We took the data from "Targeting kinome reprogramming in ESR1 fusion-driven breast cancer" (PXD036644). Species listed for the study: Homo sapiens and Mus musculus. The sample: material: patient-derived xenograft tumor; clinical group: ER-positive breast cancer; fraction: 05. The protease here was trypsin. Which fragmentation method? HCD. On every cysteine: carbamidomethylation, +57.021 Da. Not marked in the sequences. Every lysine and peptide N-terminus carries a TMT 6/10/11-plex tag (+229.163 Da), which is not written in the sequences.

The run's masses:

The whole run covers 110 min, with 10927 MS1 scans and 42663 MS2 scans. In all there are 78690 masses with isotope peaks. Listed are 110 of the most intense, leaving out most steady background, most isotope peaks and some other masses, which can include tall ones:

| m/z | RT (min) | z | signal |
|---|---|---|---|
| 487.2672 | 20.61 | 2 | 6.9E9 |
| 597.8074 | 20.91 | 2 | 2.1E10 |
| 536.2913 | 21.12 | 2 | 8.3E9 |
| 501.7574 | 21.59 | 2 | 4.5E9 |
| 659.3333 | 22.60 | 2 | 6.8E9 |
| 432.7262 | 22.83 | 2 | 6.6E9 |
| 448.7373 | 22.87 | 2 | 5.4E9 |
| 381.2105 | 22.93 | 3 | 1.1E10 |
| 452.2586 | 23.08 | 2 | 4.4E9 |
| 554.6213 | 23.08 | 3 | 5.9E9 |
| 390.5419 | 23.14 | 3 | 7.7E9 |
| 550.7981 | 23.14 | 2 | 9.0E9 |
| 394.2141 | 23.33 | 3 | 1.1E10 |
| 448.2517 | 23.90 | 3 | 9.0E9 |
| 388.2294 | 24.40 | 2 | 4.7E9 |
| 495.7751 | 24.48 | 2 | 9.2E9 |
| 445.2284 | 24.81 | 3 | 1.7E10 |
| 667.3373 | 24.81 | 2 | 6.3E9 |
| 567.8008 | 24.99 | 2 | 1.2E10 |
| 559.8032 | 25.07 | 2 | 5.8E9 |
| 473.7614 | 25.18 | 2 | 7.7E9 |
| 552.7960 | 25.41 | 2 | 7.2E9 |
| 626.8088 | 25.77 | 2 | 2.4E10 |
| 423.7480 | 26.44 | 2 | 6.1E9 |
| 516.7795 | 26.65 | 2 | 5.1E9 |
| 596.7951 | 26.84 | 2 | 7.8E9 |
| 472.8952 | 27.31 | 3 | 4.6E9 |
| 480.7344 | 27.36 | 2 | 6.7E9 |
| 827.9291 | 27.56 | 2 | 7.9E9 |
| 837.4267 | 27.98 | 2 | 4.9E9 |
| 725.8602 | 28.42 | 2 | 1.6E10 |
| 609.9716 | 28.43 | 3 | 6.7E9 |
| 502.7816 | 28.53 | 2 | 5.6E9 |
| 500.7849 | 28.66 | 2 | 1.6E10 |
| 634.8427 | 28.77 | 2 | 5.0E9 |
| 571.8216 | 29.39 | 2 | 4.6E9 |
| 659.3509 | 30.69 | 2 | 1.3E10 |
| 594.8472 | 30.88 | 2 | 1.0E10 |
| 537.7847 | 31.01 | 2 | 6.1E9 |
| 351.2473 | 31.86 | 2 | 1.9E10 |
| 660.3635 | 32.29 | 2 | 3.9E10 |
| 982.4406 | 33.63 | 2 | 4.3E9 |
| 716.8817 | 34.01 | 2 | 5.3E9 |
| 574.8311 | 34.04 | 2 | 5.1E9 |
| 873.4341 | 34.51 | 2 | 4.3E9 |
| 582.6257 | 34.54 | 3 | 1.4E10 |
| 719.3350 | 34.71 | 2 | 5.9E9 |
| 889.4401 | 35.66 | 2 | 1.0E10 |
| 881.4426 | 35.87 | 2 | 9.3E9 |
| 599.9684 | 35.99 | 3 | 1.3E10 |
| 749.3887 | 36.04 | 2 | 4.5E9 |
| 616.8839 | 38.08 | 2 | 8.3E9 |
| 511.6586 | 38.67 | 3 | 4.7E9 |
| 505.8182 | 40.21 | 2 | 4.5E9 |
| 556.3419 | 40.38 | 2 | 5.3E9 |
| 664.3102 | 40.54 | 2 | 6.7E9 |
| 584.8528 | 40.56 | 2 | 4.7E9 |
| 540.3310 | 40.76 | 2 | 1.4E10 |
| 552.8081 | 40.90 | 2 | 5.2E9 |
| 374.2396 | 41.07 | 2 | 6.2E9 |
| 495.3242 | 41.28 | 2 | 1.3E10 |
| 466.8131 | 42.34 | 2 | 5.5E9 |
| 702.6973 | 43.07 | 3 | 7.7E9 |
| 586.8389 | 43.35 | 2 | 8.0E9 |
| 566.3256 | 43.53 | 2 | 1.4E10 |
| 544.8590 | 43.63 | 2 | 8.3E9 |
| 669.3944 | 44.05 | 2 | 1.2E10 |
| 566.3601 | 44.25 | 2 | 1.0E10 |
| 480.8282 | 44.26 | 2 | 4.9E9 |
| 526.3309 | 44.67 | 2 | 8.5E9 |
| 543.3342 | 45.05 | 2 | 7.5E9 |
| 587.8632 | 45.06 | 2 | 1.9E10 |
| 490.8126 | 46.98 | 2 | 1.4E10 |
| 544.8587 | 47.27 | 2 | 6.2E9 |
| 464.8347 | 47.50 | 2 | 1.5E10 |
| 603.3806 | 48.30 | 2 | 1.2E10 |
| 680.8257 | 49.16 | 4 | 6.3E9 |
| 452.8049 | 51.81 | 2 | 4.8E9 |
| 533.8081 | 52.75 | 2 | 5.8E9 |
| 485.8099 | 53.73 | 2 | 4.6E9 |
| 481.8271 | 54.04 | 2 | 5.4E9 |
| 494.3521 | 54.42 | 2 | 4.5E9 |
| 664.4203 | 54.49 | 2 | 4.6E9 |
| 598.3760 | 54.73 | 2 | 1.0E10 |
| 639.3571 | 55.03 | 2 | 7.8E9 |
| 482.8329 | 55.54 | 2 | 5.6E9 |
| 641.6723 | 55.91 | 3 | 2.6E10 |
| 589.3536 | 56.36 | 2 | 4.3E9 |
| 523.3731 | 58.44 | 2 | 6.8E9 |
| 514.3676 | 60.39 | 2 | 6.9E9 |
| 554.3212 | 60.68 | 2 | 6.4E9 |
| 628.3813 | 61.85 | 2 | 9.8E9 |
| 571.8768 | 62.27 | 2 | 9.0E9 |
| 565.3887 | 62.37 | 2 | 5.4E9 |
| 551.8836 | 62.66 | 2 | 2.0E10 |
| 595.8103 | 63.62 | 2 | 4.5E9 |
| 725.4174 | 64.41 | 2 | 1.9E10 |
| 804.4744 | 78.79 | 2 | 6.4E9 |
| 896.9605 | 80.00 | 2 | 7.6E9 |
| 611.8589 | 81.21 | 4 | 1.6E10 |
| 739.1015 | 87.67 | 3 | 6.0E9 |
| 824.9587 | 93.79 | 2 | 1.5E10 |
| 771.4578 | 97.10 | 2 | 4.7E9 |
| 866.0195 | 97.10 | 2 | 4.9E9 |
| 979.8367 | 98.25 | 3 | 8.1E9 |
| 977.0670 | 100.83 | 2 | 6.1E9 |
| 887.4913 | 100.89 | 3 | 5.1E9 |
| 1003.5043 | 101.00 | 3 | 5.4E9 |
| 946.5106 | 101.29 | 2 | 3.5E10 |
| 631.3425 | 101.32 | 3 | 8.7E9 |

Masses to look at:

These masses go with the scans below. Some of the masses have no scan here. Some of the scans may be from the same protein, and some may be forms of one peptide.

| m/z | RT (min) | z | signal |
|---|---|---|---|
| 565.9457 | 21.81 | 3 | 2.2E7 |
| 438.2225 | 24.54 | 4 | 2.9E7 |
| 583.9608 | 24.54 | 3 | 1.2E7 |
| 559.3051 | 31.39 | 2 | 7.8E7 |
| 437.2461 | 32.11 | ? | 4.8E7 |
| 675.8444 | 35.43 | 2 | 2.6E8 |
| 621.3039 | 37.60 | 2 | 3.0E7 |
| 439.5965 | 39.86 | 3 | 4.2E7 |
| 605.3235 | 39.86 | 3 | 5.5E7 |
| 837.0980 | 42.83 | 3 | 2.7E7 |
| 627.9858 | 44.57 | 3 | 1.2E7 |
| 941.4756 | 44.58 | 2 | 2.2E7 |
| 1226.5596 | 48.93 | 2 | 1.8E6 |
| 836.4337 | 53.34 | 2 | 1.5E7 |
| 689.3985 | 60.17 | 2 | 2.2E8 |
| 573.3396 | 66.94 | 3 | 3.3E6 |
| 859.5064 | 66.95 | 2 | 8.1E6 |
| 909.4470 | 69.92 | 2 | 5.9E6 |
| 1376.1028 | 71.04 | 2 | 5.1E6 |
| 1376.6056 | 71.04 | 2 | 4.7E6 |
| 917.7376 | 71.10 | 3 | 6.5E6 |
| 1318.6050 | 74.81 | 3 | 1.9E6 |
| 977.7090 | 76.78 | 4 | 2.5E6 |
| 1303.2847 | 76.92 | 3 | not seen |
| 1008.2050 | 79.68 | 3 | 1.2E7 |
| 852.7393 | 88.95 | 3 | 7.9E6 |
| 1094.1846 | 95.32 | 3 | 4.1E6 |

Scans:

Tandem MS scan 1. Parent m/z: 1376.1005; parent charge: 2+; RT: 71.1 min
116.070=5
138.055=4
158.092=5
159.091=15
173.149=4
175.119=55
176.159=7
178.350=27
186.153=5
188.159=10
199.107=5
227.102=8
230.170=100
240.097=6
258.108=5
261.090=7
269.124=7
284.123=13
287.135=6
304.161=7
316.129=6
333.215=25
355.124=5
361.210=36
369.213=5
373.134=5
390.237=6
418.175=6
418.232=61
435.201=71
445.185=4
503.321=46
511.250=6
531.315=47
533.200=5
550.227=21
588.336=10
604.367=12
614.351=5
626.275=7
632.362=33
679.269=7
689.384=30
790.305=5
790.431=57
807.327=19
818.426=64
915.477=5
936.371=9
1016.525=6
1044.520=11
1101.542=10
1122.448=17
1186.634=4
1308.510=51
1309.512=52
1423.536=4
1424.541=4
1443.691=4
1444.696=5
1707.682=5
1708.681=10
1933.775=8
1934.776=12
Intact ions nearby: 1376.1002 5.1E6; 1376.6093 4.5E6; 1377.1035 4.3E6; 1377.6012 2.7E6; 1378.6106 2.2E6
Peak annotations: 175.119 y1, 304.161 y2, 435.201 y3, 550.227 y4, 679.269 y5, 807.327 y6, 936.371 y7, 1122.448 y8, 1308.510 y10, 1423.536 y11, 1707.682 y14, 1933.775 y16, 361.210 b1, 418.232 b2, 531.315 b3, 632.362 b4, 689.384 b5, 818.426 b6, 915.477 b7, 1044.520 b8, 1101.542 b9, 1443.691 b12, 158.092 y1-NH3, 287.135 y2-NH3, 418.175 y3-NH3, 533.200 y4-NH3, 790.305 y6-NH3, 614.351 b4-H2O, 333.215 a1, 390.237 a2, 503.321 a3, 604.367 a4, 790.431 a6, 1016.525 a8, 199.107 int EP-CO, 227.102 int EP, 240.097 int EQ-H2O, 258.108 int EQ, 261.090 int ME, 284.123 int GEP, 316.129 int EW, 355.124 int QED-H2O, 373.134 int QED, 511.250 int PEGLN, 626.275 int PEGLND, 159.091 immonium W, 230.170 cleaved tag, 1309.512 y10+i, 1424.541 y11+i, 1444.696 b12+i, 1708.681 y14+i, 1934.776 y16+i
Proposed sequence: MGLTGEPEGLNDGEWEQEDMER
Estimated confidence: 99%
Runners-up: n/a
Source protein: Rho guanine nucleotide exchange factor 5 (ARHGEF5, Q12774) (or a close relative)

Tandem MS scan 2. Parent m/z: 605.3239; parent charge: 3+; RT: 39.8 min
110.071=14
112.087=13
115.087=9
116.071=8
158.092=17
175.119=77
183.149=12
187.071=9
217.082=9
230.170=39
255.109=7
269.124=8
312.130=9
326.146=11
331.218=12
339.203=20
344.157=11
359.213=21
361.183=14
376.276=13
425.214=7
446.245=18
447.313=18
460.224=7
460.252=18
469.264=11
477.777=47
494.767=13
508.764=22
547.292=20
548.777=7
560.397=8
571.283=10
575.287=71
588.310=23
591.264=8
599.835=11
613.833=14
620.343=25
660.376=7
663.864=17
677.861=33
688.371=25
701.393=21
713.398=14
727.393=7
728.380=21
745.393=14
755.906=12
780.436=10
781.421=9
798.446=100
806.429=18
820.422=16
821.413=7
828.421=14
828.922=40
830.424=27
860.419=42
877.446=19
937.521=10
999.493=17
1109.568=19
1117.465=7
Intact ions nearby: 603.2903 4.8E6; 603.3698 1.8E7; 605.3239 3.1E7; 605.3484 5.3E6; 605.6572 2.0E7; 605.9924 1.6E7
Peak annotations: 175.119 y1, 361.183 y3, 460.252 y4, 588.310 y5, 701.393 y6, 798.446 y7, 477.777 y8²⁺, 620.343 y11²⁺, 728.380 y13²⁺, 359.213 b1, 446.245 b2, 575.287 b3, 688.371 b4, 745.393 b5, 860.419 b6, 508.764 b7²⁺, 613.833 b9²⁺, 677.861 b10²⁺, 727.393 b11²⁺, 755.906 b12²⁺, 820.422 b13²⁺, 158.092 y1-NH3, 344.157 y3-NH3, 571.283 y5-NH3, 780.436 y7-H2O, 781.421 y7-NH3, 937.521 y8-NH3, 469.264 y8-NH3²⁺, 1109.568 y10-NH3, 999.493 b7-NH3, 548.777 b8-NH3²⁺, 331.218 a1, 547.292 a3, 660.376 a4, 187.071 int GE, 217.082 int SE, 339.203 int PLQ, 112.087 immonium R-NH3, 230.170 cleaved tag
Proposed sequence: ESELGDRPLQVGER
Estimated confidence: 99%
Runners-up: n/a
Source protein: Structural maintenance of chromosomes flexible hinge domain-containing protein 1 (SMCHD1, A6NHR9)

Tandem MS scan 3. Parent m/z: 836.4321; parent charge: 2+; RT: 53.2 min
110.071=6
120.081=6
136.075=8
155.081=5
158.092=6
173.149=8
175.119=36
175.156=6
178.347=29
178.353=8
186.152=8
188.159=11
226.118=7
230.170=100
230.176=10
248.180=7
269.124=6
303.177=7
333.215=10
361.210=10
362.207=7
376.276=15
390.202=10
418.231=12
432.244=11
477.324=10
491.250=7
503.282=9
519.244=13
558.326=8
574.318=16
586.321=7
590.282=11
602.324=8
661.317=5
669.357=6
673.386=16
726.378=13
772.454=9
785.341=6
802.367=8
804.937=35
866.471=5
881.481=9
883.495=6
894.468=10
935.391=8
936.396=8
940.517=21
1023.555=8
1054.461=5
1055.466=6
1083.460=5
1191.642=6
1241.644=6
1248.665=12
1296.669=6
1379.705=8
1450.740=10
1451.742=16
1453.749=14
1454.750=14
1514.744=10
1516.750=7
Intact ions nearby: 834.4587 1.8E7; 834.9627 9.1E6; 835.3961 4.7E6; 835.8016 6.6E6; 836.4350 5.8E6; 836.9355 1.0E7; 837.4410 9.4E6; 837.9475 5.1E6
Peak annotations: 376.276 y1, 477.324 y2, 390.202 b1, 519.244 b2, 590.282 b3, 661.317 b4, 935.391 b7, 362.207 a1, 491.250 a2, 120.081 immonium F, 230.170 cleaved tag, 936.396 b7+i
Proposed sequence: CEAACGGFLTK
Estimated confidence: 90%
Runners-up: n/a
Source protein: Bone morphogenetic protein 1 (BMP1, P13497)
Probably co-isolated: MGPAM(ox)GPALGAGIER/2 at m/z 836.94, with 175.119 y1, 418.231 b2, 586.321 b4, 602.324 y6, 883.495 y9, 940.517 y10

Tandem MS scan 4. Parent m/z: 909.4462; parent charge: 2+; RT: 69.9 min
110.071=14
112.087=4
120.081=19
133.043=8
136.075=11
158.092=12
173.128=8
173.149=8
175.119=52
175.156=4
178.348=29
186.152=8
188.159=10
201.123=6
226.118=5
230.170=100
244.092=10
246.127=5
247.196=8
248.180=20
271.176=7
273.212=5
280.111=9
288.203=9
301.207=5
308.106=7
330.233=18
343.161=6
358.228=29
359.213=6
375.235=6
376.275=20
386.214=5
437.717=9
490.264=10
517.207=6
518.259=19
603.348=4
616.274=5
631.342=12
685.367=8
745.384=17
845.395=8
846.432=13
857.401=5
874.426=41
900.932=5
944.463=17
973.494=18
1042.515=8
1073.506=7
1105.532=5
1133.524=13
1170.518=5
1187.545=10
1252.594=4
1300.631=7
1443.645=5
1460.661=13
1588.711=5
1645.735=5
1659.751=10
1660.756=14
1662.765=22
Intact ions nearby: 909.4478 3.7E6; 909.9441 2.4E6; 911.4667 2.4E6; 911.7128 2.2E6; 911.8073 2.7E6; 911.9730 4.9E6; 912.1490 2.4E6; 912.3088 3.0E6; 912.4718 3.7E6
Peak annotations: 175.119 y1, 288.203 y2, 375.235 y3, 685.367 y5, 845.395 y6, 944.463 y7, 1073.506 y8, 1187.545 y9, 1300.631 y10, 1460.661 y11, 358.228 b1, 518.259 b2, 631.342 b3, 745.384 b4, 874.426 b5, 973.494 b6, 1133.524 b7, 1443.645 b9, 158.092 y1-NH3, 271.176 y2-NH3, 1170.518 y9-NH3, 857.401 b5-NH3, 330.233 a1, 490.264 a2, 603.348 a3, 846.432 a5, 1105.532 a7, 900.932 p-NH3²⁺, 173.128 int SL-CO, 201.123 int SL, 244.092 int NE, 280.111 int CF-CO, 308.106 int CF, 343.161 int NEV, 517.207 int CLNE, 112.087 immonium R-NH3, 120.081 immonium F, 133.043 immonium C(cam), 136.075 immonium Y, 230.170 cleaved tag
Proposed sequence: QCLNEVCFYSLR
Estimated confidence: 99%
Runners-up: n/a
Source protein: Microfibrillar-associated protein 2 (MFAP2, P55001)

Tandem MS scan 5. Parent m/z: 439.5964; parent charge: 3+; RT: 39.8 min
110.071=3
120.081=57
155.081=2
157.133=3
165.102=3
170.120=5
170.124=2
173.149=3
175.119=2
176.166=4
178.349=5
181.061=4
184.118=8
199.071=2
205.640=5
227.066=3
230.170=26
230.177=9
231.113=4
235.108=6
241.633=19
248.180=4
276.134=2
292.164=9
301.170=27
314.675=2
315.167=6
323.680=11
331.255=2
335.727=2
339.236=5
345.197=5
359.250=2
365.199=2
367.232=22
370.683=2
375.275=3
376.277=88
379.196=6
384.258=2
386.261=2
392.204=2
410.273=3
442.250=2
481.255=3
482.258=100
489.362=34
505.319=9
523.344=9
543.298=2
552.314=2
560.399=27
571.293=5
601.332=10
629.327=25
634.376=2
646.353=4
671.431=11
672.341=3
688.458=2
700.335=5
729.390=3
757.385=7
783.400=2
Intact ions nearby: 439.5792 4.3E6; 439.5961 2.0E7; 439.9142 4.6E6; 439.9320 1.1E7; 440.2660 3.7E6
Peak annotations: 376.277 y1, 489.362 y2, 560.399 y3, 688.458 y4, 367.232 b1, 184.118 b1²⁺, 482.258 b2, 241.633 b2²⁺, 629.327 b3, 315.167 b3²⁺, 757.385 b4, 379.196 b4²⁺, 359.250 y1-NH3, 671.431 y4-NH3, 370.683 b4-NH3²⁺, 339.236 a1, 601.332 a3, 729.390 a4, 276.134 int FQ, 110.071 immonium H, 120.081 immonium F, 230.170 cleaved tag
Proposed sequence: HDFQALK
Estimated confidence: 99%
Runners-up: n/a
Source protein: Interferon-stimulated gene 20 kDa protein (ISG20, Q96AZ6)

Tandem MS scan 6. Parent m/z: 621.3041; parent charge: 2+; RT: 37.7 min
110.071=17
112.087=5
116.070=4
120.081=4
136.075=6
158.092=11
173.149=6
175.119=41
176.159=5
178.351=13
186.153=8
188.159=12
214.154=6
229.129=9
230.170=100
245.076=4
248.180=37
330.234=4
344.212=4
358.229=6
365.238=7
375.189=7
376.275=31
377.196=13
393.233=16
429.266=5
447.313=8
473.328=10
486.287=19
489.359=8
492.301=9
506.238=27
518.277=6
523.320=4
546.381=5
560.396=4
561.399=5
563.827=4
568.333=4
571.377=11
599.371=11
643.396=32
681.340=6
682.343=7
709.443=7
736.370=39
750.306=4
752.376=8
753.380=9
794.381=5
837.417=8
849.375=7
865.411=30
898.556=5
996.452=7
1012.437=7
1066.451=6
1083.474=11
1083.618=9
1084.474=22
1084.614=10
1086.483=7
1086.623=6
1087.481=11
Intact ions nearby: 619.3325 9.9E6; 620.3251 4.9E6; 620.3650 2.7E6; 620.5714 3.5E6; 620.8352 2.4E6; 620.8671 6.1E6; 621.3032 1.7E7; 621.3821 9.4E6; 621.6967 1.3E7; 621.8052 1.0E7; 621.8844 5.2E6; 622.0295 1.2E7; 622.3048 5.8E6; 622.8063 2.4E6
Peak annotations: 175.119 y1, 377.196 y3, 506.238 y4, 750.306 y6, 849.375 y7, 393.233 b1, 492.301 b2, 736.370 b4, 865.411 b5, 996.452 b6, 158.092 y1-NH3, 229.129 y2-NH3, 365.238 a1, 837.417 a5, 112.087 immonium R-NH3, 136.075 immonium Y, 230.170 cleaved tag
Proposed sequence: YVEDEMAR
Estimated confidence: 99%
Runners-up: n/a
Source protein: Structural maintenance of chromosomes flexible hinge domain-containing protein 1 (SMCHD1, A6NHR9)

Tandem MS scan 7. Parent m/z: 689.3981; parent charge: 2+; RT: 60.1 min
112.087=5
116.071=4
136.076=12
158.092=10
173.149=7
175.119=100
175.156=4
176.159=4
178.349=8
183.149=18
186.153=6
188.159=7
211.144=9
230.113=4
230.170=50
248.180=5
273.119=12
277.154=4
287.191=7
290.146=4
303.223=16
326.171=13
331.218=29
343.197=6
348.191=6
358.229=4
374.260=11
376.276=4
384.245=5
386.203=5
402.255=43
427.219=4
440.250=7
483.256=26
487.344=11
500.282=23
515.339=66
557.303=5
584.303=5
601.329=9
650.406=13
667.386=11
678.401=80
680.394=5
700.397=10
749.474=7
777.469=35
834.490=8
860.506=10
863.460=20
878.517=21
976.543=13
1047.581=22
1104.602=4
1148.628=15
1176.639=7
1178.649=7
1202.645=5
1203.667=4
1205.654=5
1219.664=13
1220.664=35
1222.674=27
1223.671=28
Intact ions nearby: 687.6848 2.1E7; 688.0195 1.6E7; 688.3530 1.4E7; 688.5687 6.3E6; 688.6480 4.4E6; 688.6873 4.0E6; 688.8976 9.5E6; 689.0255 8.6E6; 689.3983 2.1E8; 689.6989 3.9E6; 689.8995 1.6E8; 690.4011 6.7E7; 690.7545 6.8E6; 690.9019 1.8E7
Peak annotations: 175.119 y1, 290.146 y2, 500.282 y4, 601.329 y5, 700.397 y6, 863.460 y7, 976.543 y8, 1047.581 y9, 331.218 b1, 402.255 b2, 515.339 b3, 678.401 b4, 777.469 b5, 878.517 b6, 158.092 y1-NH3, 273.119 y2-NH3, 386.203 y3-NH3, 483.256 y4-NH3, 584.303 y5-NH3, 384.245 b2-H2O, 860.506 b6-H2O, 303.223 a1, 374.260 a2, 487.344 a3, 650.406 a4, 749.474 a5, 680.394 p-H2O²⁺, 183.149 int PL-CO, 211.144 int PL, 277.154 int LY, 326.171 int PLD, 348.191 int ALY, 427.219 int TPLD, 112.087 immonium R-NH3, 136.076 immonium Y, 230.170 cleaved tag
Proposed sequence: TALYVTPLDR
Estimated confidence: 99%
Runners-up: n/a
Source protein: CGG triplet repeat-binding protein 1 (CGGBP1, Q9UFW8)

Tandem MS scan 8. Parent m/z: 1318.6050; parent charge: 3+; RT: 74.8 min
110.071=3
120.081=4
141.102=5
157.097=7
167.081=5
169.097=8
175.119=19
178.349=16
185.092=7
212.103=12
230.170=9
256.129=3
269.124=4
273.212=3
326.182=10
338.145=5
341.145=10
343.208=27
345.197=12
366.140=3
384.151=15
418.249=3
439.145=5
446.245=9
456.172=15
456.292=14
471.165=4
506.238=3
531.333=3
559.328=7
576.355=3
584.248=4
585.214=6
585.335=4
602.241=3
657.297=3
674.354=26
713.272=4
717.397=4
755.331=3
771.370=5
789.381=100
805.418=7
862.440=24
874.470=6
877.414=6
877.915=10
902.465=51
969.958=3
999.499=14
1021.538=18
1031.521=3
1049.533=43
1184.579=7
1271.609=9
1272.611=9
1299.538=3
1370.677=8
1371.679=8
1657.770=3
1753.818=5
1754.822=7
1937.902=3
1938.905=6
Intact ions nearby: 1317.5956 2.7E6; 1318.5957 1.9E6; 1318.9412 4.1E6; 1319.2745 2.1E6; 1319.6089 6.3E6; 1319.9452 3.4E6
Peak annotations: 175.119 y1, 343.208 y3, 456.292 y4, 585.335 y5, 805.418 y7, 862.440 y8, 999.499 y9, 1184.579 y11, 1271.609 y12, 1370.677 y13, 1753.818 y18, 877.414 y18²⁺, 1937.902 y20, 345.197 b1, 446.245 b2, 559.328 b3, 674.354 b4, 789.381 b5, 902.465 b6, 1049.533 b7, 326.182 y3-NH3, 771.370 b5-H2O, 1031.521 b7-H2O, 418.249 a2, 531.333 a3, 874.470 a6, 1021.538 a7, 141.102 int PA-CO, 157.097 int SP-CO, 167.081 int SP-H2O, 169.097 int PA, 185.092 int SP, 212.103 int PN, 256.129 int SPA, 269.124 int PGGG, 341.145 int PNE, 384.151 int PGGGD, 456.172 int PNED, 585.214 int PNEDE, 713.272 int PNEDEQ, 110.071 immonium H, 120.081 immonium F, 230.170 cleaved tag, 877.915 y18²⁺+i, 1272.611 y12+i, 1371.679 y13+i, 1754.822 y18+i, 1938.905 y20+i
Proposed sequence: DTLDDLFPNEDEQSPAPSPGGGDVSGQHGGYEIPAR
Estimated confidence: 99%
Runners-up: n/a
Source protein: Kinesin light chain 2 (KLC2, Q9H0B6)

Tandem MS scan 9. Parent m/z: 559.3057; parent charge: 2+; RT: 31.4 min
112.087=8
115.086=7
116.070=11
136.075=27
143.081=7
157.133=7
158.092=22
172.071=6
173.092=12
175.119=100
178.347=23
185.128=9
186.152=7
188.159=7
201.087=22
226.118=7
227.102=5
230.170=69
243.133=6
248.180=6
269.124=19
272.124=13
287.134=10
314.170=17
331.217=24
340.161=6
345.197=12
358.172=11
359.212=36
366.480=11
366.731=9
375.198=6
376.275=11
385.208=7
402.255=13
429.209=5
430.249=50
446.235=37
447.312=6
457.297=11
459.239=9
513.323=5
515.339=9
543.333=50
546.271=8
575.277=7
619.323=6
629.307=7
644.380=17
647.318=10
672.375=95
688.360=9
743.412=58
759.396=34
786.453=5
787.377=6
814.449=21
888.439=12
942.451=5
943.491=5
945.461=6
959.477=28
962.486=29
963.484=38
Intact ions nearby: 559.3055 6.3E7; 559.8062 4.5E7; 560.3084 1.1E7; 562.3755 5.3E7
Peak annotations: 175.119 y1, 375.198 y3, 446.235 y4, 575.277 y5, 688.360 y6, 759.396 y7, 359.212 b1, 430.249 b2, 543.333 b3, 672.375 b4, 743.412 b5, 814.449 b6, 943.491 b7, 158.092 y1-NH3, 287.134 y2-NH3, 358.172 y3-NH3, 429.209 y4-NH3, 331.217 a1, 402.255 a2, 515.339 a3, 644.380 a4, 786.453 a6, 115.086 int AA-CO, 143.081 int AA, 157.133 int AL-CO, 173.092 int EA-CO, 185.128 int AL, 201.087 int EA, 243.133 int LE, 272.124 int EAA, 314.170 int ALE, 385.208 int ALEA, 112.087 immonium R-NH3, 230.170 cleaved tag
Proposed sequence: EALEAAER
Estimated confidence: 99%
Runners-up: n/a
Source protein: Homer protein homolog 3 (HOMER3, Q9NSC5)

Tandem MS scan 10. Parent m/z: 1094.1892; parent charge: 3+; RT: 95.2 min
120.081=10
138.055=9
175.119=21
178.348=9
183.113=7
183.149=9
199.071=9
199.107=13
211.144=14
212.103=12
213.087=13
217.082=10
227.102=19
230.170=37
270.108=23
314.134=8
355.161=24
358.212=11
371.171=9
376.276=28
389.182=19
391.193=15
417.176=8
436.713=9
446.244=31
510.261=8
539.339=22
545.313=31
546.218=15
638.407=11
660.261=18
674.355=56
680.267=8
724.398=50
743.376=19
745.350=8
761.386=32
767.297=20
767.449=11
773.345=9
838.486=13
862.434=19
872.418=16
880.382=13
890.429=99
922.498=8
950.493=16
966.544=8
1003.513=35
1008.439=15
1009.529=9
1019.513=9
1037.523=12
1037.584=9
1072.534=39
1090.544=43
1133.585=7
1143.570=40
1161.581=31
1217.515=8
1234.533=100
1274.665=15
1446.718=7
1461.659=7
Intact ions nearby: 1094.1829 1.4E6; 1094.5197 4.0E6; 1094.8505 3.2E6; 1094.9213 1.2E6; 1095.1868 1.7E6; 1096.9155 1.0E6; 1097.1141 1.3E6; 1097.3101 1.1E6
Peak annotations: 175.119 y1, 391.193 y3, 680.267 y5, 767.297 y6, 880.382 y7, 1008.439 y8, 1234.533 y10, 1461.659 y12, 446.244 b2, 545.313 b3, 674.355 b4, 761.386 b5, 890.429 b6, 1003.513 b7, 1090.544 b8, 1161.581 b9, 1274.665 b10, 1217.515 y10-NH3, 743.376 b5-H2O, 872.418 b6-H2O, 1072.534 b8-H2O, 1143.570 b9-H2O, 862.434 a6, 1133.585 a9, 183.149 int IP-CO, 199.071 int ES-H2O, 199.107 int PE-CO, 211.144 int IP, 213.087 int PD, 217.082 int ES, 227.102 int PE, 270.108 int PDG, 355.161 int PEQ, 417.176 int PDGF, 546.218 int PDGFE, 660.261 int PDGFEN, 120.081 immonium F, 230.170 cleaved tag
Proposed sequence: SEVESELSAIPDGFENIPEQLSCESER
Estimated confidence: 90%
Runners-up: n/a
Source protein: Flap endonuclease GEN homolog 1 (GEN1, Q17RS7)

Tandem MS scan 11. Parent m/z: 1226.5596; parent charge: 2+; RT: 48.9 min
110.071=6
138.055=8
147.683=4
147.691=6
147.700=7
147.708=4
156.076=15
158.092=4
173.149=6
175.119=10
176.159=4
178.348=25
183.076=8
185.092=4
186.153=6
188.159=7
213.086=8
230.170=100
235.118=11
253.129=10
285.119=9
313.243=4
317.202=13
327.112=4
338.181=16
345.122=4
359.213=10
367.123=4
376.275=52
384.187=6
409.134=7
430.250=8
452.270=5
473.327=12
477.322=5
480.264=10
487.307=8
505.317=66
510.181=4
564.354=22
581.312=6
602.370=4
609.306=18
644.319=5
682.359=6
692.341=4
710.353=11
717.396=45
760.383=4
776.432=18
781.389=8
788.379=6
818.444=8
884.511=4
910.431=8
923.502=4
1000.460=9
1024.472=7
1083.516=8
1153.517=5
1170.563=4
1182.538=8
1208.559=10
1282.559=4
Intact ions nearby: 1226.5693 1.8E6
Peak annotations: 376.275 y1, 477.322 y2, 564.354 y3, 776.432 y5, 923.502 y6, 1170.563 y8, 317.202 b1, 480.264 b2, 609.306 b3, 710.353 b4, 781.389 b5, 910.431 b6, 1024.472 b7, 1153.517 b8, 1282.559 b9, 692.341 b4-H2O, 452.270 a2, 581.312 a3, 682.359 a4, 230.170 cleaved tag
Proposed sequence: SYETAENEESCFPDSTK
Estimated confidence: 99%
Runners-up: n/a
Source protein: Flap endonuclease GEN homolog 1 (GEN1, Q17RS7)

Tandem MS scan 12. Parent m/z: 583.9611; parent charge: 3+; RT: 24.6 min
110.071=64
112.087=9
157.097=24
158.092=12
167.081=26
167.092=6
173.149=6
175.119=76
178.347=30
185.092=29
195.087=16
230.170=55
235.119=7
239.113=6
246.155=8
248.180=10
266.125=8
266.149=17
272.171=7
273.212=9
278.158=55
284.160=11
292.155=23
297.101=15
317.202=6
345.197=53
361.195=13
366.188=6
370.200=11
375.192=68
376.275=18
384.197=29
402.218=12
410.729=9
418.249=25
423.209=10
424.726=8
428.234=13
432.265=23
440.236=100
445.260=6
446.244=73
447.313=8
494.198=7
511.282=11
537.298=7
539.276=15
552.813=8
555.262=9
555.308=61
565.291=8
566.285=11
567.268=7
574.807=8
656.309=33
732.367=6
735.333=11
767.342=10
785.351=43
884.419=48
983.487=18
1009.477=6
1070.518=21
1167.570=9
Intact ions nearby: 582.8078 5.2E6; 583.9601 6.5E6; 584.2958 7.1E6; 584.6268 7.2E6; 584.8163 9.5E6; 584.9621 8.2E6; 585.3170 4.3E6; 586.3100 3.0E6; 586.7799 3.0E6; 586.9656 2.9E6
Peak annotations: 175.119 y1, 246.155 y2, 440.236 y4, 555.262 y5, 656.309 y6, 785.351 y7, 884.419 y8, 983.487 y9, 1070.518 y10, 1167.570 y11, 345.197 b1, 446.244 b2, 292.155 b3²⁺, 384.197 b5²⁺, 158.092 y1-NH3, 366.188 y3-NH3, 423.209 y4-NH3, 767.342 y7-H2O, 428.234 b2-H2O, 565.291 b3-H2O, 375.192 b5-H2O²⁺, 424.726 b6-H2O²⁺, 317.202 a1, 418.249 a2, 555.308 a3, 157.097 int PS-CO, 167.081 int PS-H2O, 167.092 int GH-CO, 185.092 int PS, 195.087 int GH, 235.119 int HP, 239.113 int TH, 266.125 int GHA, 266.149 int PSV-H2O, 284.160 int PSV, 110.071 immonium H, 112.087 immonium R-NH3, 230.170 cleaved tag
Proposed sequence: DTHPSVVETDGHAR
Estimated confidence: 99%
Runners-up: n/a
Source protein: Rho guanine nucleotide exchange factor 5 (ARHGEF5, Q12774)

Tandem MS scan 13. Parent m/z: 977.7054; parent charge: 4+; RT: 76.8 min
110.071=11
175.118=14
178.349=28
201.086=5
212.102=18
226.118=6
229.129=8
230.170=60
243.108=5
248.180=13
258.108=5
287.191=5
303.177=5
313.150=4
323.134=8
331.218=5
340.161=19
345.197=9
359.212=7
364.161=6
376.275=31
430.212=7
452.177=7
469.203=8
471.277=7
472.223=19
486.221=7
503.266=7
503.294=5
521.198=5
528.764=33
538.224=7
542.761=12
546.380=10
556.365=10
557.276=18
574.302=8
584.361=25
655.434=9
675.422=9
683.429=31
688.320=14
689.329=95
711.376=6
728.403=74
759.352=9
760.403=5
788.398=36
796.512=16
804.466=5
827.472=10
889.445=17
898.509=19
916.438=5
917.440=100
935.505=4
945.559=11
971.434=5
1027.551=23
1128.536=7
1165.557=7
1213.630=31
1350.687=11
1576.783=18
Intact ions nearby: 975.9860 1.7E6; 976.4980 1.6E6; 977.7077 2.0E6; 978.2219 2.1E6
Peak annotations: 175.118 y1, 303.177 y3, 503.294 y5, 728.403 y7, 827.472 y8, 898.509 y9, 1027.551 y10, 1213.630 y11, 1350.687 y12, 1576.783 y14, 359.212 b1, 503.266 b3, 574.302 b4, 689.329 b5, 788.398 b6, 917.440 b7, 1128.536 b9, 711.376 y7-NH3, 331.218 a1, 760.403 a6, 889.445 a7, 201.086 int AE, 212.102 int PN, 226.118 int PQ, 243.108 int NQ, 258.108 int QE, 313.150 int PQS, 340.161 int PNQ, 364.161 int PEH, 469.203 int EPNQ, 110.071 immonium H, 230.170 cleaved tag
Proposed sequence: EGSADVEPNQESLVAEACDTPEHWEAVPQSLAGR
Estimated confidence: 99%
Runners-up: n/a
Source protein: Rho guanine nucleotide exchange factor 5 (ARHGEF5, Q12774) (or a close relative)

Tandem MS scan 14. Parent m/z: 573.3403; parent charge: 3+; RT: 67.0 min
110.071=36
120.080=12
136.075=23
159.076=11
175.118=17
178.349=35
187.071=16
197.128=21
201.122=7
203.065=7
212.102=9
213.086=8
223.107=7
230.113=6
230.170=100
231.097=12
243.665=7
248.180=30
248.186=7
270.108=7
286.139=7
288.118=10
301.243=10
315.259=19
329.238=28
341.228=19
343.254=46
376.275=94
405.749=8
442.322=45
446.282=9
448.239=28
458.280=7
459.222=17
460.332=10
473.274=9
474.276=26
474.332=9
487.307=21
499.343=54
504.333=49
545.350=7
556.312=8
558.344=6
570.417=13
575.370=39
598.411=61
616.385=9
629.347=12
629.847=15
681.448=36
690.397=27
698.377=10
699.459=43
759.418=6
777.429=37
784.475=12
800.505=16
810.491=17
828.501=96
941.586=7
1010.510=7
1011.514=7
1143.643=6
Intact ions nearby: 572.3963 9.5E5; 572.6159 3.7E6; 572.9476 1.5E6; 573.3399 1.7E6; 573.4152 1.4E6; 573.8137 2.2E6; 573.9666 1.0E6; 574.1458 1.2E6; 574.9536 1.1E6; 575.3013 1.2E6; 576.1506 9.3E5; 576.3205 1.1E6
Peak annotations: 376.275 y1, 504.333 y2, 575.370 y3, 690.397 y4, 777.429 y5, 343.254 b1, 442.322 b2, 499.343 b3, 598.411 b4, 699.459 b5, 828.501 b6, 941.586 b7, 1143.643 b9, 487.307 y2-NH3, 558.344 y3-NH3, 759.418 y5-H2O, 629.847 y10-H2O²⁺, 681.448 b5-H2O, 810.491 b6-H2O, 315.259 a1, 570.417 a4, 800.505 a6, 159.076 int DA-CO, 187.071 int DA, 201.122 int VT, 203.065 int SD, 213.086 int TE-H2O, 231.097 int TE, 230.170 cleaved tag
Proposed sequence: LVGVTELSDAQK
Estimated confidence: 99%
Runners-up: n/a
Source protein: SURP and G-patch domain-containing protein 1 (SUGP1, Q8IWZ8)

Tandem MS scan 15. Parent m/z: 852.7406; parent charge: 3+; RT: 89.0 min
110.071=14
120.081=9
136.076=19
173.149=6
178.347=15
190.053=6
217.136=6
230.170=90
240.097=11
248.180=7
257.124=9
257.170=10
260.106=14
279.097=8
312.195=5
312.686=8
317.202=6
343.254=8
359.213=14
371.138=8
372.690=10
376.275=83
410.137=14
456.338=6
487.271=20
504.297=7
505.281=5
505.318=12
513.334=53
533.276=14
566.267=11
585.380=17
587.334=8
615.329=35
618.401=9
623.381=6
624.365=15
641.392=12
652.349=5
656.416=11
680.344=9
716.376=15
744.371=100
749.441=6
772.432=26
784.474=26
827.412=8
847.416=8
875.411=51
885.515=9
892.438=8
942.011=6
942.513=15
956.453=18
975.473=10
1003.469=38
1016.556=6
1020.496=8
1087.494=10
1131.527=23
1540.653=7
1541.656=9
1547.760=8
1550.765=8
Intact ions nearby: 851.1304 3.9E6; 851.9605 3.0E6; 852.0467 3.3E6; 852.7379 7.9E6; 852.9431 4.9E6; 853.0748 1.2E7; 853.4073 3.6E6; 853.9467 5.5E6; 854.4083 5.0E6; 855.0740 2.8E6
Peak annotations: 376.275 y1, 513.334 y2, 257.170 y2²⁺, 641.392 y3, 772.432 y4, 885.515 y5, 1016.556 y6, 359.213 b1, 487.271 b2, 615.329 b3, 744.371 b4, 875.411 b5, 1003.469 b6, 1131.527 b7, 1540.653 b10, 623.381 y3-H2O, 624.365 y3-NH3, 312.686 y3-NH3²⁺, 587.334 a3, 716.376 a4, 847.416 a5, 975.473 a6, 257.124 int QQ, 260.106 int MQ, 279.097 int YD, 410.137 int MYD, 110.071 immonium H, 136.076 immonium Y, 230.170 cleaved tag, 1541.656 b10+i
Proposed sequence: EQQEMQQMYDMIMQHK
Estimated confidence: 99%
Runners-up: n/a
Source protein: SURP and G-patch domain-containing protein 1 (SUGP1, Q8IWZ8)

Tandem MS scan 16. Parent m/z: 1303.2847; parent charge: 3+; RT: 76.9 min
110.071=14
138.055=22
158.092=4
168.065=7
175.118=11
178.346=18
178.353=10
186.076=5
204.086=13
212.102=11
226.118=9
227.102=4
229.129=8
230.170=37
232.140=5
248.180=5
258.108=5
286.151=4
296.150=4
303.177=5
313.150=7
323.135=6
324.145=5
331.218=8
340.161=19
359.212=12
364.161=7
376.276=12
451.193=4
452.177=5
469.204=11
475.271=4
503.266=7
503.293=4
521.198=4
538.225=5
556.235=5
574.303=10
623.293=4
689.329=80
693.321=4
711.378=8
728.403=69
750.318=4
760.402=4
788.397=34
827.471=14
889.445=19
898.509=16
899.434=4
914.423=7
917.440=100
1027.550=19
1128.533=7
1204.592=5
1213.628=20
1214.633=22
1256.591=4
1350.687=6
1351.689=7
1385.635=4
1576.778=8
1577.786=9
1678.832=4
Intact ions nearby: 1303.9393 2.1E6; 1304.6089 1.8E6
Same neutral mass as scan 13, at another charge and at about the same time. The peaks in common include that scan's y5, y7, y8, y9, y10, y11, y12 and y14.
Peak annotations: 175.118 y1, 232.140 y2, 303.177 y3, 503.293 y5, 728.403 y7, 827.471 y8, 898.509 y9, 1027.550 y10, 1213.628 y11, 1350.687 y12, 1576.778 y14, 359.212 b1, 503.266 b3, 574.303 b4, 689.329 b5, 788.397 b6, 917.440 b7, 1128.533 b9, 1256.591 b10, 1385.635 b11, 158.092 y1-NH3, 286.151 y3-NH3, 711.378 y7-NH3, 899.434 b7-H2O, 331.218 a1, 475.271 a3, 760.402 a6, 889.445 a7, 212.102 int PN, 226.118 int PQ, 227.102 int EP, 258.108 int QE, 296.150 int HW-CO, 313.150 int PQS, 324.145 int HW, 340.161 int PNQ, 364.161 int PEH, 469.204 int EPNQ, 556.235 int PNQES, 750.318 int PEHWEA, 110.071 immonium H, 230.170 cleaved tag, 1214.633 y11+i, 1351.689 y12+i, 1577.786 y14+i
Proposed sequence: EGSADVEPNQESLVAEACDTPEHWEAVPQSLAGR
Estimated confidence: 90%
Runners-up: n/a
Source protein: Rho guanine nucleotide exchange factor 5 (ARHGEF5, Q12774) (or a close relative)

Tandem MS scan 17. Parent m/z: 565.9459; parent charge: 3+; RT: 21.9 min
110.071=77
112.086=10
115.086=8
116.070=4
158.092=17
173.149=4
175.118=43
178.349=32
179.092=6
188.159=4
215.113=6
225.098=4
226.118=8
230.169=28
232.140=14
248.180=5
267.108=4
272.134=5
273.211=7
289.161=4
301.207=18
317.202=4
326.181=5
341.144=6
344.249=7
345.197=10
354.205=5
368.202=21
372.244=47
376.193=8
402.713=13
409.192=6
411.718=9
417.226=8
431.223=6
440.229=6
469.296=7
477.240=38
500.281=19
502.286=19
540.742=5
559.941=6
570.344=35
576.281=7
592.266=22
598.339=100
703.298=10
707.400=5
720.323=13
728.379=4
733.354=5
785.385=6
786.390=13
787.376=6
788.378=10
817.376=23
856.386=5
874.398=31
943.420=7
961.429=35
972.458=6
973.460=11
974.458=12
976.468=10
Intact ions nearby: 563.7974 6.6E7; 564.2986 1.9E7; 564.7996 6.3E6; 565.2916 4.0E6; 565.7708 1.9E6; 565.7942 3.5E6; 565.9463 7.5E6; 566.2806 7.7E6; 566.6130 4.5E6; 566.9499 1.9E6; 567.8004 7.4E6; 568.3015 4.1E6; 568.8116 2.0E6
Peak annotations: 175.118 y1, 232.140 y2, 289.161 y3, 376.193 y4, 477.240 y5, 592.266 y6, 720.323 y7, 817.376 y8, 409.192 y8²⁺, 874.398 y9, 961.429 y10, 301.207 b1, 372.244 b2, 469.296 b3, 598.339 b4, 368.202 b5²⁺, 411.718 b6²⁺, 440.229 b7²⁺, 158.092 y1-NH3, 215.113 y2-NH3, 272.134 y3-NH3, 703.298 y7-NH3, 856.386 y9-H2O, 943.420 y10-H2O, 540.742 y11-H2O²⁺, 402.713 b6-H2O²⁺, 431.223 b7-H2O²⁺, 273.211 a1, 344.249 a2, 570.344 a4, 559.941 p-H2O³⁺, 225.098 int HS, 226.118 int PQ, 267.108 int EH, 341.144 int PQD, 110.071 immonium H, 112.086 immonium R-NH3, 230.169 cleaved tag
Proposed sequence: AAPEHSGPQDTSGGR
Estimated confidence: 99%
Runners-up: n/a
Source protein: RNA polymerase II subunit A C-terminal domain phosphatase (Ctdp1, Q7TSG2, Mus musculus)

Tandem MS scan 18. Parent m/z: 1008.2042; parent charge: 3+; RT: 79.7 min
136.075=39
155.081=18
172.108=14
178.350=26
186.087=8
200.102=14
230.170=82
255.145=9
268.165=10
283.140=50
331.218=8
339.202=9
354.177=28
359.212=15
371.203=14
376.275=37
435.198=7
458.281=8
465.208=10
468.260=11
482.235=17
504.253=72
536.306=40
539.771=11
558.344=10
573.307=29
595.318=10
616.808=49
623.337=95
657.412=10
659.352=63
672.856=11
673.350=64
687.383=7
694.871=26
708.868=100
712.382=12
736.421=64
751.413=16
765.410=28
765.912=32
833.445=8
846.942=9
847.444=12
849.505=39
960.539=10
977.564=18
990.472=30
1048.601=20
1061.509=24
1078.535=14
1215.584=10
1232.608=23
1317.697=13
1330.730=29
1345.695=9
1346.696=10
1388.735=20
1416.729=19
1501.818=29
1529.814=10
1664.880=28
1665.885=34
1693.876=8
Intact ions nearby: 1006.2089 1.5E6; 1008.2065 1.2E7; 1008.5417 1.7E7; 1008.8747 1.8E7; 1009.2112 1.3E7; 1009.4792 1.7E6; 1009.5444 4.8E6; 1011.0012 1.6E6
Peak annotations: 376.275 y1, 536.306 y2, 623.337 y3, 736.421 y4, 849.505 y5, 977.564 y6, 1048.601 y7, 1330.730 y10, 359.212 b1, 458.281 b2, 573.307 b3, 504.253 b6²⁺, 1078.535 b7, 539.771 b7²⁺, 1232.608 b9, 616.808 b9²⁺, 1345.695 b10, 673.350 b10²⁺, 1416.729 b11, 708.868 b11²⁺, 1529.814 b12, 765.410 b12²⁺, 846.942 b13²⁺, 960.539 y6-NH3, 712.382 b4-NH3, 990.472 b6-NH3, 1061.509 b7-NH3, 1215.584 b9-NH3, 331.218 a1, 1317.697 a10, 1388.735 a11, 1501.818 a12, 155.081 int PG, 172.108 int QA-CO, 186.087 int GQ, 200.102 int QA, 268.165 int PGI, 283.140 int PGQ, 339.202 int APGI, 354.177 int PGQA, 371.203 int VDR, 435.198 int DRY, 482.235 int PGQAQ, 595.318 int PGQAQL, 136.075 immonium Y, 230.170 cleaved tag, 765.912 b12²⁺+i, 847.444 b13²⁺+i, 1346.696 b10+i
Proposed sequence: EVDRYDAPGIALYPGQAQLLSCK
Estimated confidence: 99%
Runners-up: n/a
Source protein: Proton-activated chloride channel (PACC1, Q9H813)

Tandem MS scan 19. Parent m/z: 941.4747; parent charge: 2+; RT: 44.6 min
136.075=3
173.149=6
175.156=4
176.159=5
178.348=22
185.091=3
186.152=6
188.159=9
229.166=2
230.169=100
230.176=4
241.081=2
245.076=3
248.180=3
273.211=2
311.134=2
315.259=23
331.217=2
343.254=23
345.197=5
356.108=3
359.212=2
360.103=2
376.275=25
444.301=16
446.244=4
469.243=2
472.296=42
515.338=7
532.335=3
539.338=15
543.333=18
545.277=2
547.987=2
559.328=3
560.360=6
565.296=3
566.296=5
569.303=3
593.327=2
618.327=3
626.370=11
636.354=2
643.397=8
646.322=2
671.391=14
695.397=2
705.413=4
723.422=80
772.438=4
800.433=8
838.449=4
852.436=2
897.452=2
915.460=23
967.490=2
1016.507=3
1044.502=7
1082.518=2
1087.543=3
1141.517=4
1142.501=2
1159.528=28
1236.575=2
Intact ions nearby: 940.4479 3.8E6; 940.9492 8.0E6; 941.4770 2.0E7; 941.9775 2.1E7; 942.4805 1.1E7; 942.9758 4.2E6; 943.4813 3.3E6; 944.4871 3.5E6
Peak annotations: 376.275 y1, 539.338 y2, 626.370 y3, 723.422 y4, 838.449 y5, 967.490 y6, 1082.518 y7, 343.254 b1, 472.296 b2, 543.333 b3, 671.391 b4, 800.433 b5, 915.460 b6, 1044.502 b7, 1159.528 b8, 705.413 y4-H2O, 897.452 b6-H2O, 1141.517 b8-H2O, 1142.501 b8-NH3, 315.259 a1, 444.301 a2, 515.338 a3, 643.397 a4, 772.438 a5, 1016.507 a7, 185.091 int PS, 245.076 int ED, 360.103 int DED, 136.075 immonium Y, 230.169 cleaved tag
Proposed sequence: LEAQEDEDPSYK
Estimated confidence: 99%
Runners-up: n/a
Source protein: Rho guanine nucleotide exchange factor 5 (ARHGEF5, Q12774) (or a close relative)

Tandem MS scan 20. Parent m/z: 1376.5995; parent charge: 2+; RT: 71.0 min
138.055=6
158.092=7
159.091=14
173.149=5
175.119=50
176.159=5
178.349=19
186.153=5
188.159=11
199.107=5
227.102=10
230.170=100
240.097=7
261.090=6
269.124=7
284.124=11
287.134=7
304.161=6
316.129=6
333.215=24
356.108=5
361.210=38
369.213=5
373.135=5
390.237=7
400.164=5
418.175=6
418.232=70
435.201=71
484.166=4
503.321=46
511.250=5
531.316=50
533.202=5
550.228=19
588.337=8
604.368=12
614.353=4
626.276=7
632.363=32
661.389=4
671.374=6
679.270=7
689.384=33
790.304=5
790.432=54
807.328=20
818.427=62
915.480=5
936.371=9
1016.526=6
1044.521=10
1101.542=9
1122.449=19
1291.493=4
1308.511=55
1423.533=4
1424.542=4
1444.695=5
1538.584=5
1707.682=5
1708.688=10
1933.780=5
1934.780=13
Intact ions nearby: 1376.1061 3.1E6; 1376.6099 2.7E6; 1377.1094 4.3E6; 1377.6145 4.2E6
Relative to scan 1, this peptide measures about 1.00 Da heavier. Shared peaks include that scan's y3, y4, y5, y6, y7, y8, y10 and y11. Shifted by that mass: scan 1's y14 to 1708.688, y16 to 1934.780.
Peak annotations: 175.119 y1, 304.161 y2, 435.201 y3, 550.228 y4, 679.270 y5, 807.328 y6, 936.371 y7, 1122.449 y8, 1308.511 y10, 1423.533 y11, 1708.688 y14, 1934.780 y16, 361.210 b1, 418.232 b2, 531.316 b3, 632.363 b4, 689.384 b5, 818.427 b6, 915.480 b7, 1044.521 b8, 1101.542 b9, 158.092 y1-NH3, 287.134 y2-NH3, 418.175 y3-NH3, 533.202 y4-NH3, 790.304 y6-NH3, 1291.493 y10-NH3, 614.353 b4-H2O, 671.374 b5-H2O, 333.215 a1, 390.237 a2, 503.321 a3, 604.368 a4, 661.389 a5, 790.432 a6, 1016.526 a8, 199.107 int EP-CO, 227.102 int EP, 261.090 int ME, 284.124 int GEP, 316.129 int EW, 373.135 int QED, 159.091 immonium W, 230.170 cleaved tag, 1424.542 y11+i
Proposed sequence: MGLTGEPEGLN(deam)DGEWEQEDMER
Estimated confidence: 90%
Runners-up: n/a
Source protein: Rho guanine nucleotide exchange factor 5 (ARHGEF5, Q12774) (or a close relative)

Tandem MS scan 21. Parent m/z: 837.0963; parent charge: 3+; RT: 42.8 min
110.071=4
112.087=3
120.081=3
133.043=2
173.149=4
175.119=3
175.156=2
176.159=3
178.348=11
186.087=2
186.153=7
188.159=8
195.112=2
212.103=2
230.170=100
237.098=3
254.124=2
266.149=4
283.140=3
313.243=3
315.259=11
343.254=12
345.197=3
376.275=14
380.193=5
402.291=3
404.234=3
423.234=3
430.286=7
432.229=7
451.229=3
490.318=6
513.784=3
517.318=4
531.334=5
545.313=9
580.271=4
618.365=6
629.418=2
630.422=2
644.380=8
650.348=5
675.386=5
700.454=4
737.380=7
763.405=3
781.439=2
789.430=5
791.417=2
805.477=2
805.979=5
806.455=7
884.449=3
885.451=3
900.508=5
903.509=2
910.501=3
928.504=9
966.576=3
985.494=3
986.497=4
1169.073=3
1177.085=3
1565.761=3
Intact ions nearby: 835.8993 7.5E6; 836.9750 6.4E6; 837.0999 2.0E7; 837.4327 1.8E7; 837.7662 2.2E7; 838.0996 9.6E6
Peak annotations: 376.275 y1, 490.318 y2, 650.348 y3, 737.380 y4, 884.449 y5, 985.494 y6, 343.254 b1, 430.286 b2, 531.334 b3, 618.365 b4, 675.386 b5, 789.430 b6, 928.504 b7-NH3, 315.259 a1, 402.291 a2, 266.149 int PPA, 283.140 int PAN, 380.193 int PPAN, 451.229 int PPANA, 580.271 int PPANAE, 112.087 immonium R-NH3, 120.081 immonium F, 133.043 immonium C(cam), 230.170 cleaved tag, 885.451 y5+i, 986.497 y6+i
Proposed sequence: LSTSGNRPPANAETFSCNK
Estimated confidence: 99%
Runners-up: n/a
Source protein: Structural maintenance of chromosomes flexible hinge domain-containing protein 1 (SMCHD1, A6NHR9)

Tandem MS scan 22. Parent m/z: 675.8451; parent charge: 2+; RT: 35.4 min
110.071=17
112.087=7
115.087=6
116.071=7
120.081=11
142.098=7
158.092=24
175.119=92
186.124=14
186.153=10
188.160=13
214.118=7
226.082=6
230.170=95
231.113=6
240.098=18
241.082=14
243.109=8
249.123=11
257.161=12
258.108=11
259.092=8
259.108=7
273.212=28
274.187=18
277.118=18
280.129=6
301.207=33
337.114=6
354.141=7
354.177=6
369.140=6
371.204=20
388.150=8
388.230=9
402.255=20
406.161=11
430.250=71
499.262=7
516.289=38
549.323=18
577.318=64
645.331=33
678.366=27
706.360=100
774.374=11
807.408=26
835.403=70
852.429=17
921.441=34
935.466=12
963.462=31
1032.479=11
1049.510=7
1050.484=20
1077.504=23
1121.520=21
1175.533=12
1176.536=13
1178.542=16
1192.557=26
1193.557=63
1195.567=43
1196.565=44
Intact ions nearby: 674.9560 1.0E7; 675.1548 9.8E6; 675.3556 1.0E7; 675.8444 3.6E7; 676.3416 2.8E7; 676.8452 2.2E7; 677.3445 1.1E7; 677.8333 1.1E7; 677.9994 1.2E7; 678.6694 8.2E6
Peak annotations: 175.119 y1, 274.187 y2, 388.230 y3, 516.289 y4, 645.331 y5, 774.374 y6, 921.441 y7, 1050.484 y8, 301.207 b1, 430.250 b2, 577.318 b3, 706.360 b4, 835.403 b5, 963.462 b6, 1077.504 b7, 158.092 y1-NH3, 257.161 y2-NH3, 371.204 y3-NH3, 499.262 y4-NH3, 1032.479 y8-H2O, 273.212 a1, 402.255 a2, 549.323 a3, 678.366 a4, 807.408 a5, 935.466 a6, 1049.510 a7, 186.124 int NV-CO, 214.118 int NV, 240.098 int EQ-H2O, 241.082 int EE-H2O, 243.109 int QN, 249.123 int EF-CO, 258.108 int EQ, 259.092 int EE, 259.108 int EF-H2O, 277.118 int EF, 388.150 int EFE-H2O, 406.161 int EFE, 112.087 immonium R-NH3, 120.081 immonium F, 230.170 cleaved tag
Proposed sequence: AEFEEQNVR
Estimated confidence: 99%
Runners-up: n/a
Source protein: CGG triplet repeat-binding protein 1 (CGGBP1, Q9UFW8)

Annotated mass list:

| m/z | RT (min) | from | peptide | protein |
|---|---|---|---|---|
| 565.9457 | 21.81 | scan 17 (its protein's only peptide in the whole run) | AAPEHSGPQDTSGGR | Ctdp1 (rests on one peptide) |
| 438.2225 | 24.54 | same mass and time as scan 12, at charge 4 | DTHPSVVETDGHAR | ARHGEF5 |
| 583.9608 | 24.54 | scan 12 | DTHPSVVETDGHAR | ARHGEF5 |
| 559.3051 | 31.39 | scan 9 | EALEAAER | HOMER3 |
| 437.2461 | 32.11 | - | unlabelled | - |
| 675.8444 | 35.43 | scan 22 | AEFEEQNVR | CGGBP1 |
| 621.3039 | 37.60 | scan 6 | YVEDEMAR | SMCHD1 |
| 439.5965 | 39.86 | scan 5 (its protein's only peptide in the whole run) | HDFQALK | ISG20 (rests on one peptide) |
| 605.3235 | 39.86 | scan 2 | ESELGDRPLQVGER | SMCHD1 |
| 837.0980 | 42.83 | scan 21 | LSTSGNRPPANAETFSCNK | SMCHD1 |
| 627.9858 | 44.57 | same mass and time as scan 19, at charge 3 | LEAQEDEDPSYK | ARHGEF5 (or a close relative) |
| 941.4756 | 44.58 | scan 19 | LEAQEDEDPSYK | ARHGEF5 (or a close relative) |
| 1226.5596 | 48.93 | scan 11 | SYETAENEESCFPDSTK | GEN1 |
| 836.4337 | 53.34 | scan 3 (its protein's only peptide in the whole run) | CEAACGGFLTK | BMP1 (rests on one peptide) |
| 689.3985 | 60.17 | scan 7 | TALYVTPLDR | CGGBP1 |
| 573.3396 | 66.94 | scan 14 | LVGVTELSDAQK | SUGP1 |
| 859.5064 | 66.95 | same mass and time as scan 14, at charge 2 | LVGVTELSDAQK | SUGP1 |
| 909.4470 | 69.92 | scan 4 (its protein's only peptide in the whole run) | QCLNEVCFYSLR | MFAP2 (rests on one peptide) |
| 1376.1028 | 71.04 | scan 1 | MGLTGEPEGLNDGEWEQEDMER | ARHGEF5 (or a close relative) |
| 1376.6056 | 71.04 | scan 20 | MGLTGEPEGLN(deam)DGEWEQEDMER | ARHGEF5 (or a close relative) |
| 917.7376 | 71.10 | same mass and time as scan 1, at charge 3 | MGLTGEPEGLNDGEWEQEDMER | ARHGEF5 (or a close relative) |
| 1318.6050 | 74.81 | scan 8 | DTLDDLFPNEDEQSPAPSPGGGDVSGQHGGYEIPAR | KLC2 |
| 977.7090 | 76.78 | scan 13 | EGSADVEPNQESLVAEACDTPEHWEAVPQSLAGR | ARHGEF5 (or a close relative) |
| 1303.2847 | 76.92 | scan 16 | EGSADVEPNQESLVAEACDTPEHWEAVPQSLAGR | ARHGEF5 (or a close relative) |
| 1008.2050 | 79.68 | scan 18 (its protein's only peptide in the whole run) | EVDRYDAPGIALYPGQAQLLSCK | PACC1 (rests on one peptide) |
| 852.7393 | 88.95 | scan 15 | EQQEMQQMYDMIMQHK | SUGP1 |
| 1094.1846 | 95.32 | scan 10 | SEVESELSAIPDGFENIPEQLSCESER | GEN1 |

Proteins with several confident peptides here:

- Scans 1, 12, 13, 16, 19 and 20: 4 peptides of Rho guanine nucleotide exchange factor 5 (ARHGEF5, Q12774). These scans cover residues 38-49, 81-114, 291-312 and 734-747 of its 1597 residues. 3 of the peptides could also come from a close relative.
- Scans 2, 6 and 21: 3 peptides of Structural maintenance of chromosomes flexible hinge domain-containing protein 1 (SMCHD1, A6NHR9). These scans cover residues 37-50, 681-688 and 1417-1435 of its 2005 residues.
- Scans 7 and 22: 2 peptides of CGG triplet repeat-binding protein 1 (CGGBP1, Q9UFW8). These scans cover residues 17-26 and 72-80 of its 167 residues.
- Scans 10 and 11: 2 peptides of Flap endonuclease GEN homolog 1 (GEN1, Q17RS7). These scans cover residues 612-638 and 856-872 of its 908 residues.
- Scans 14 and 15: 2 peptides of SURP and G-patch domain-containing protein 1 (SUGP1, Q8IWZ8). These scans cover residues 431-442 and 447-462 of its 645 residues.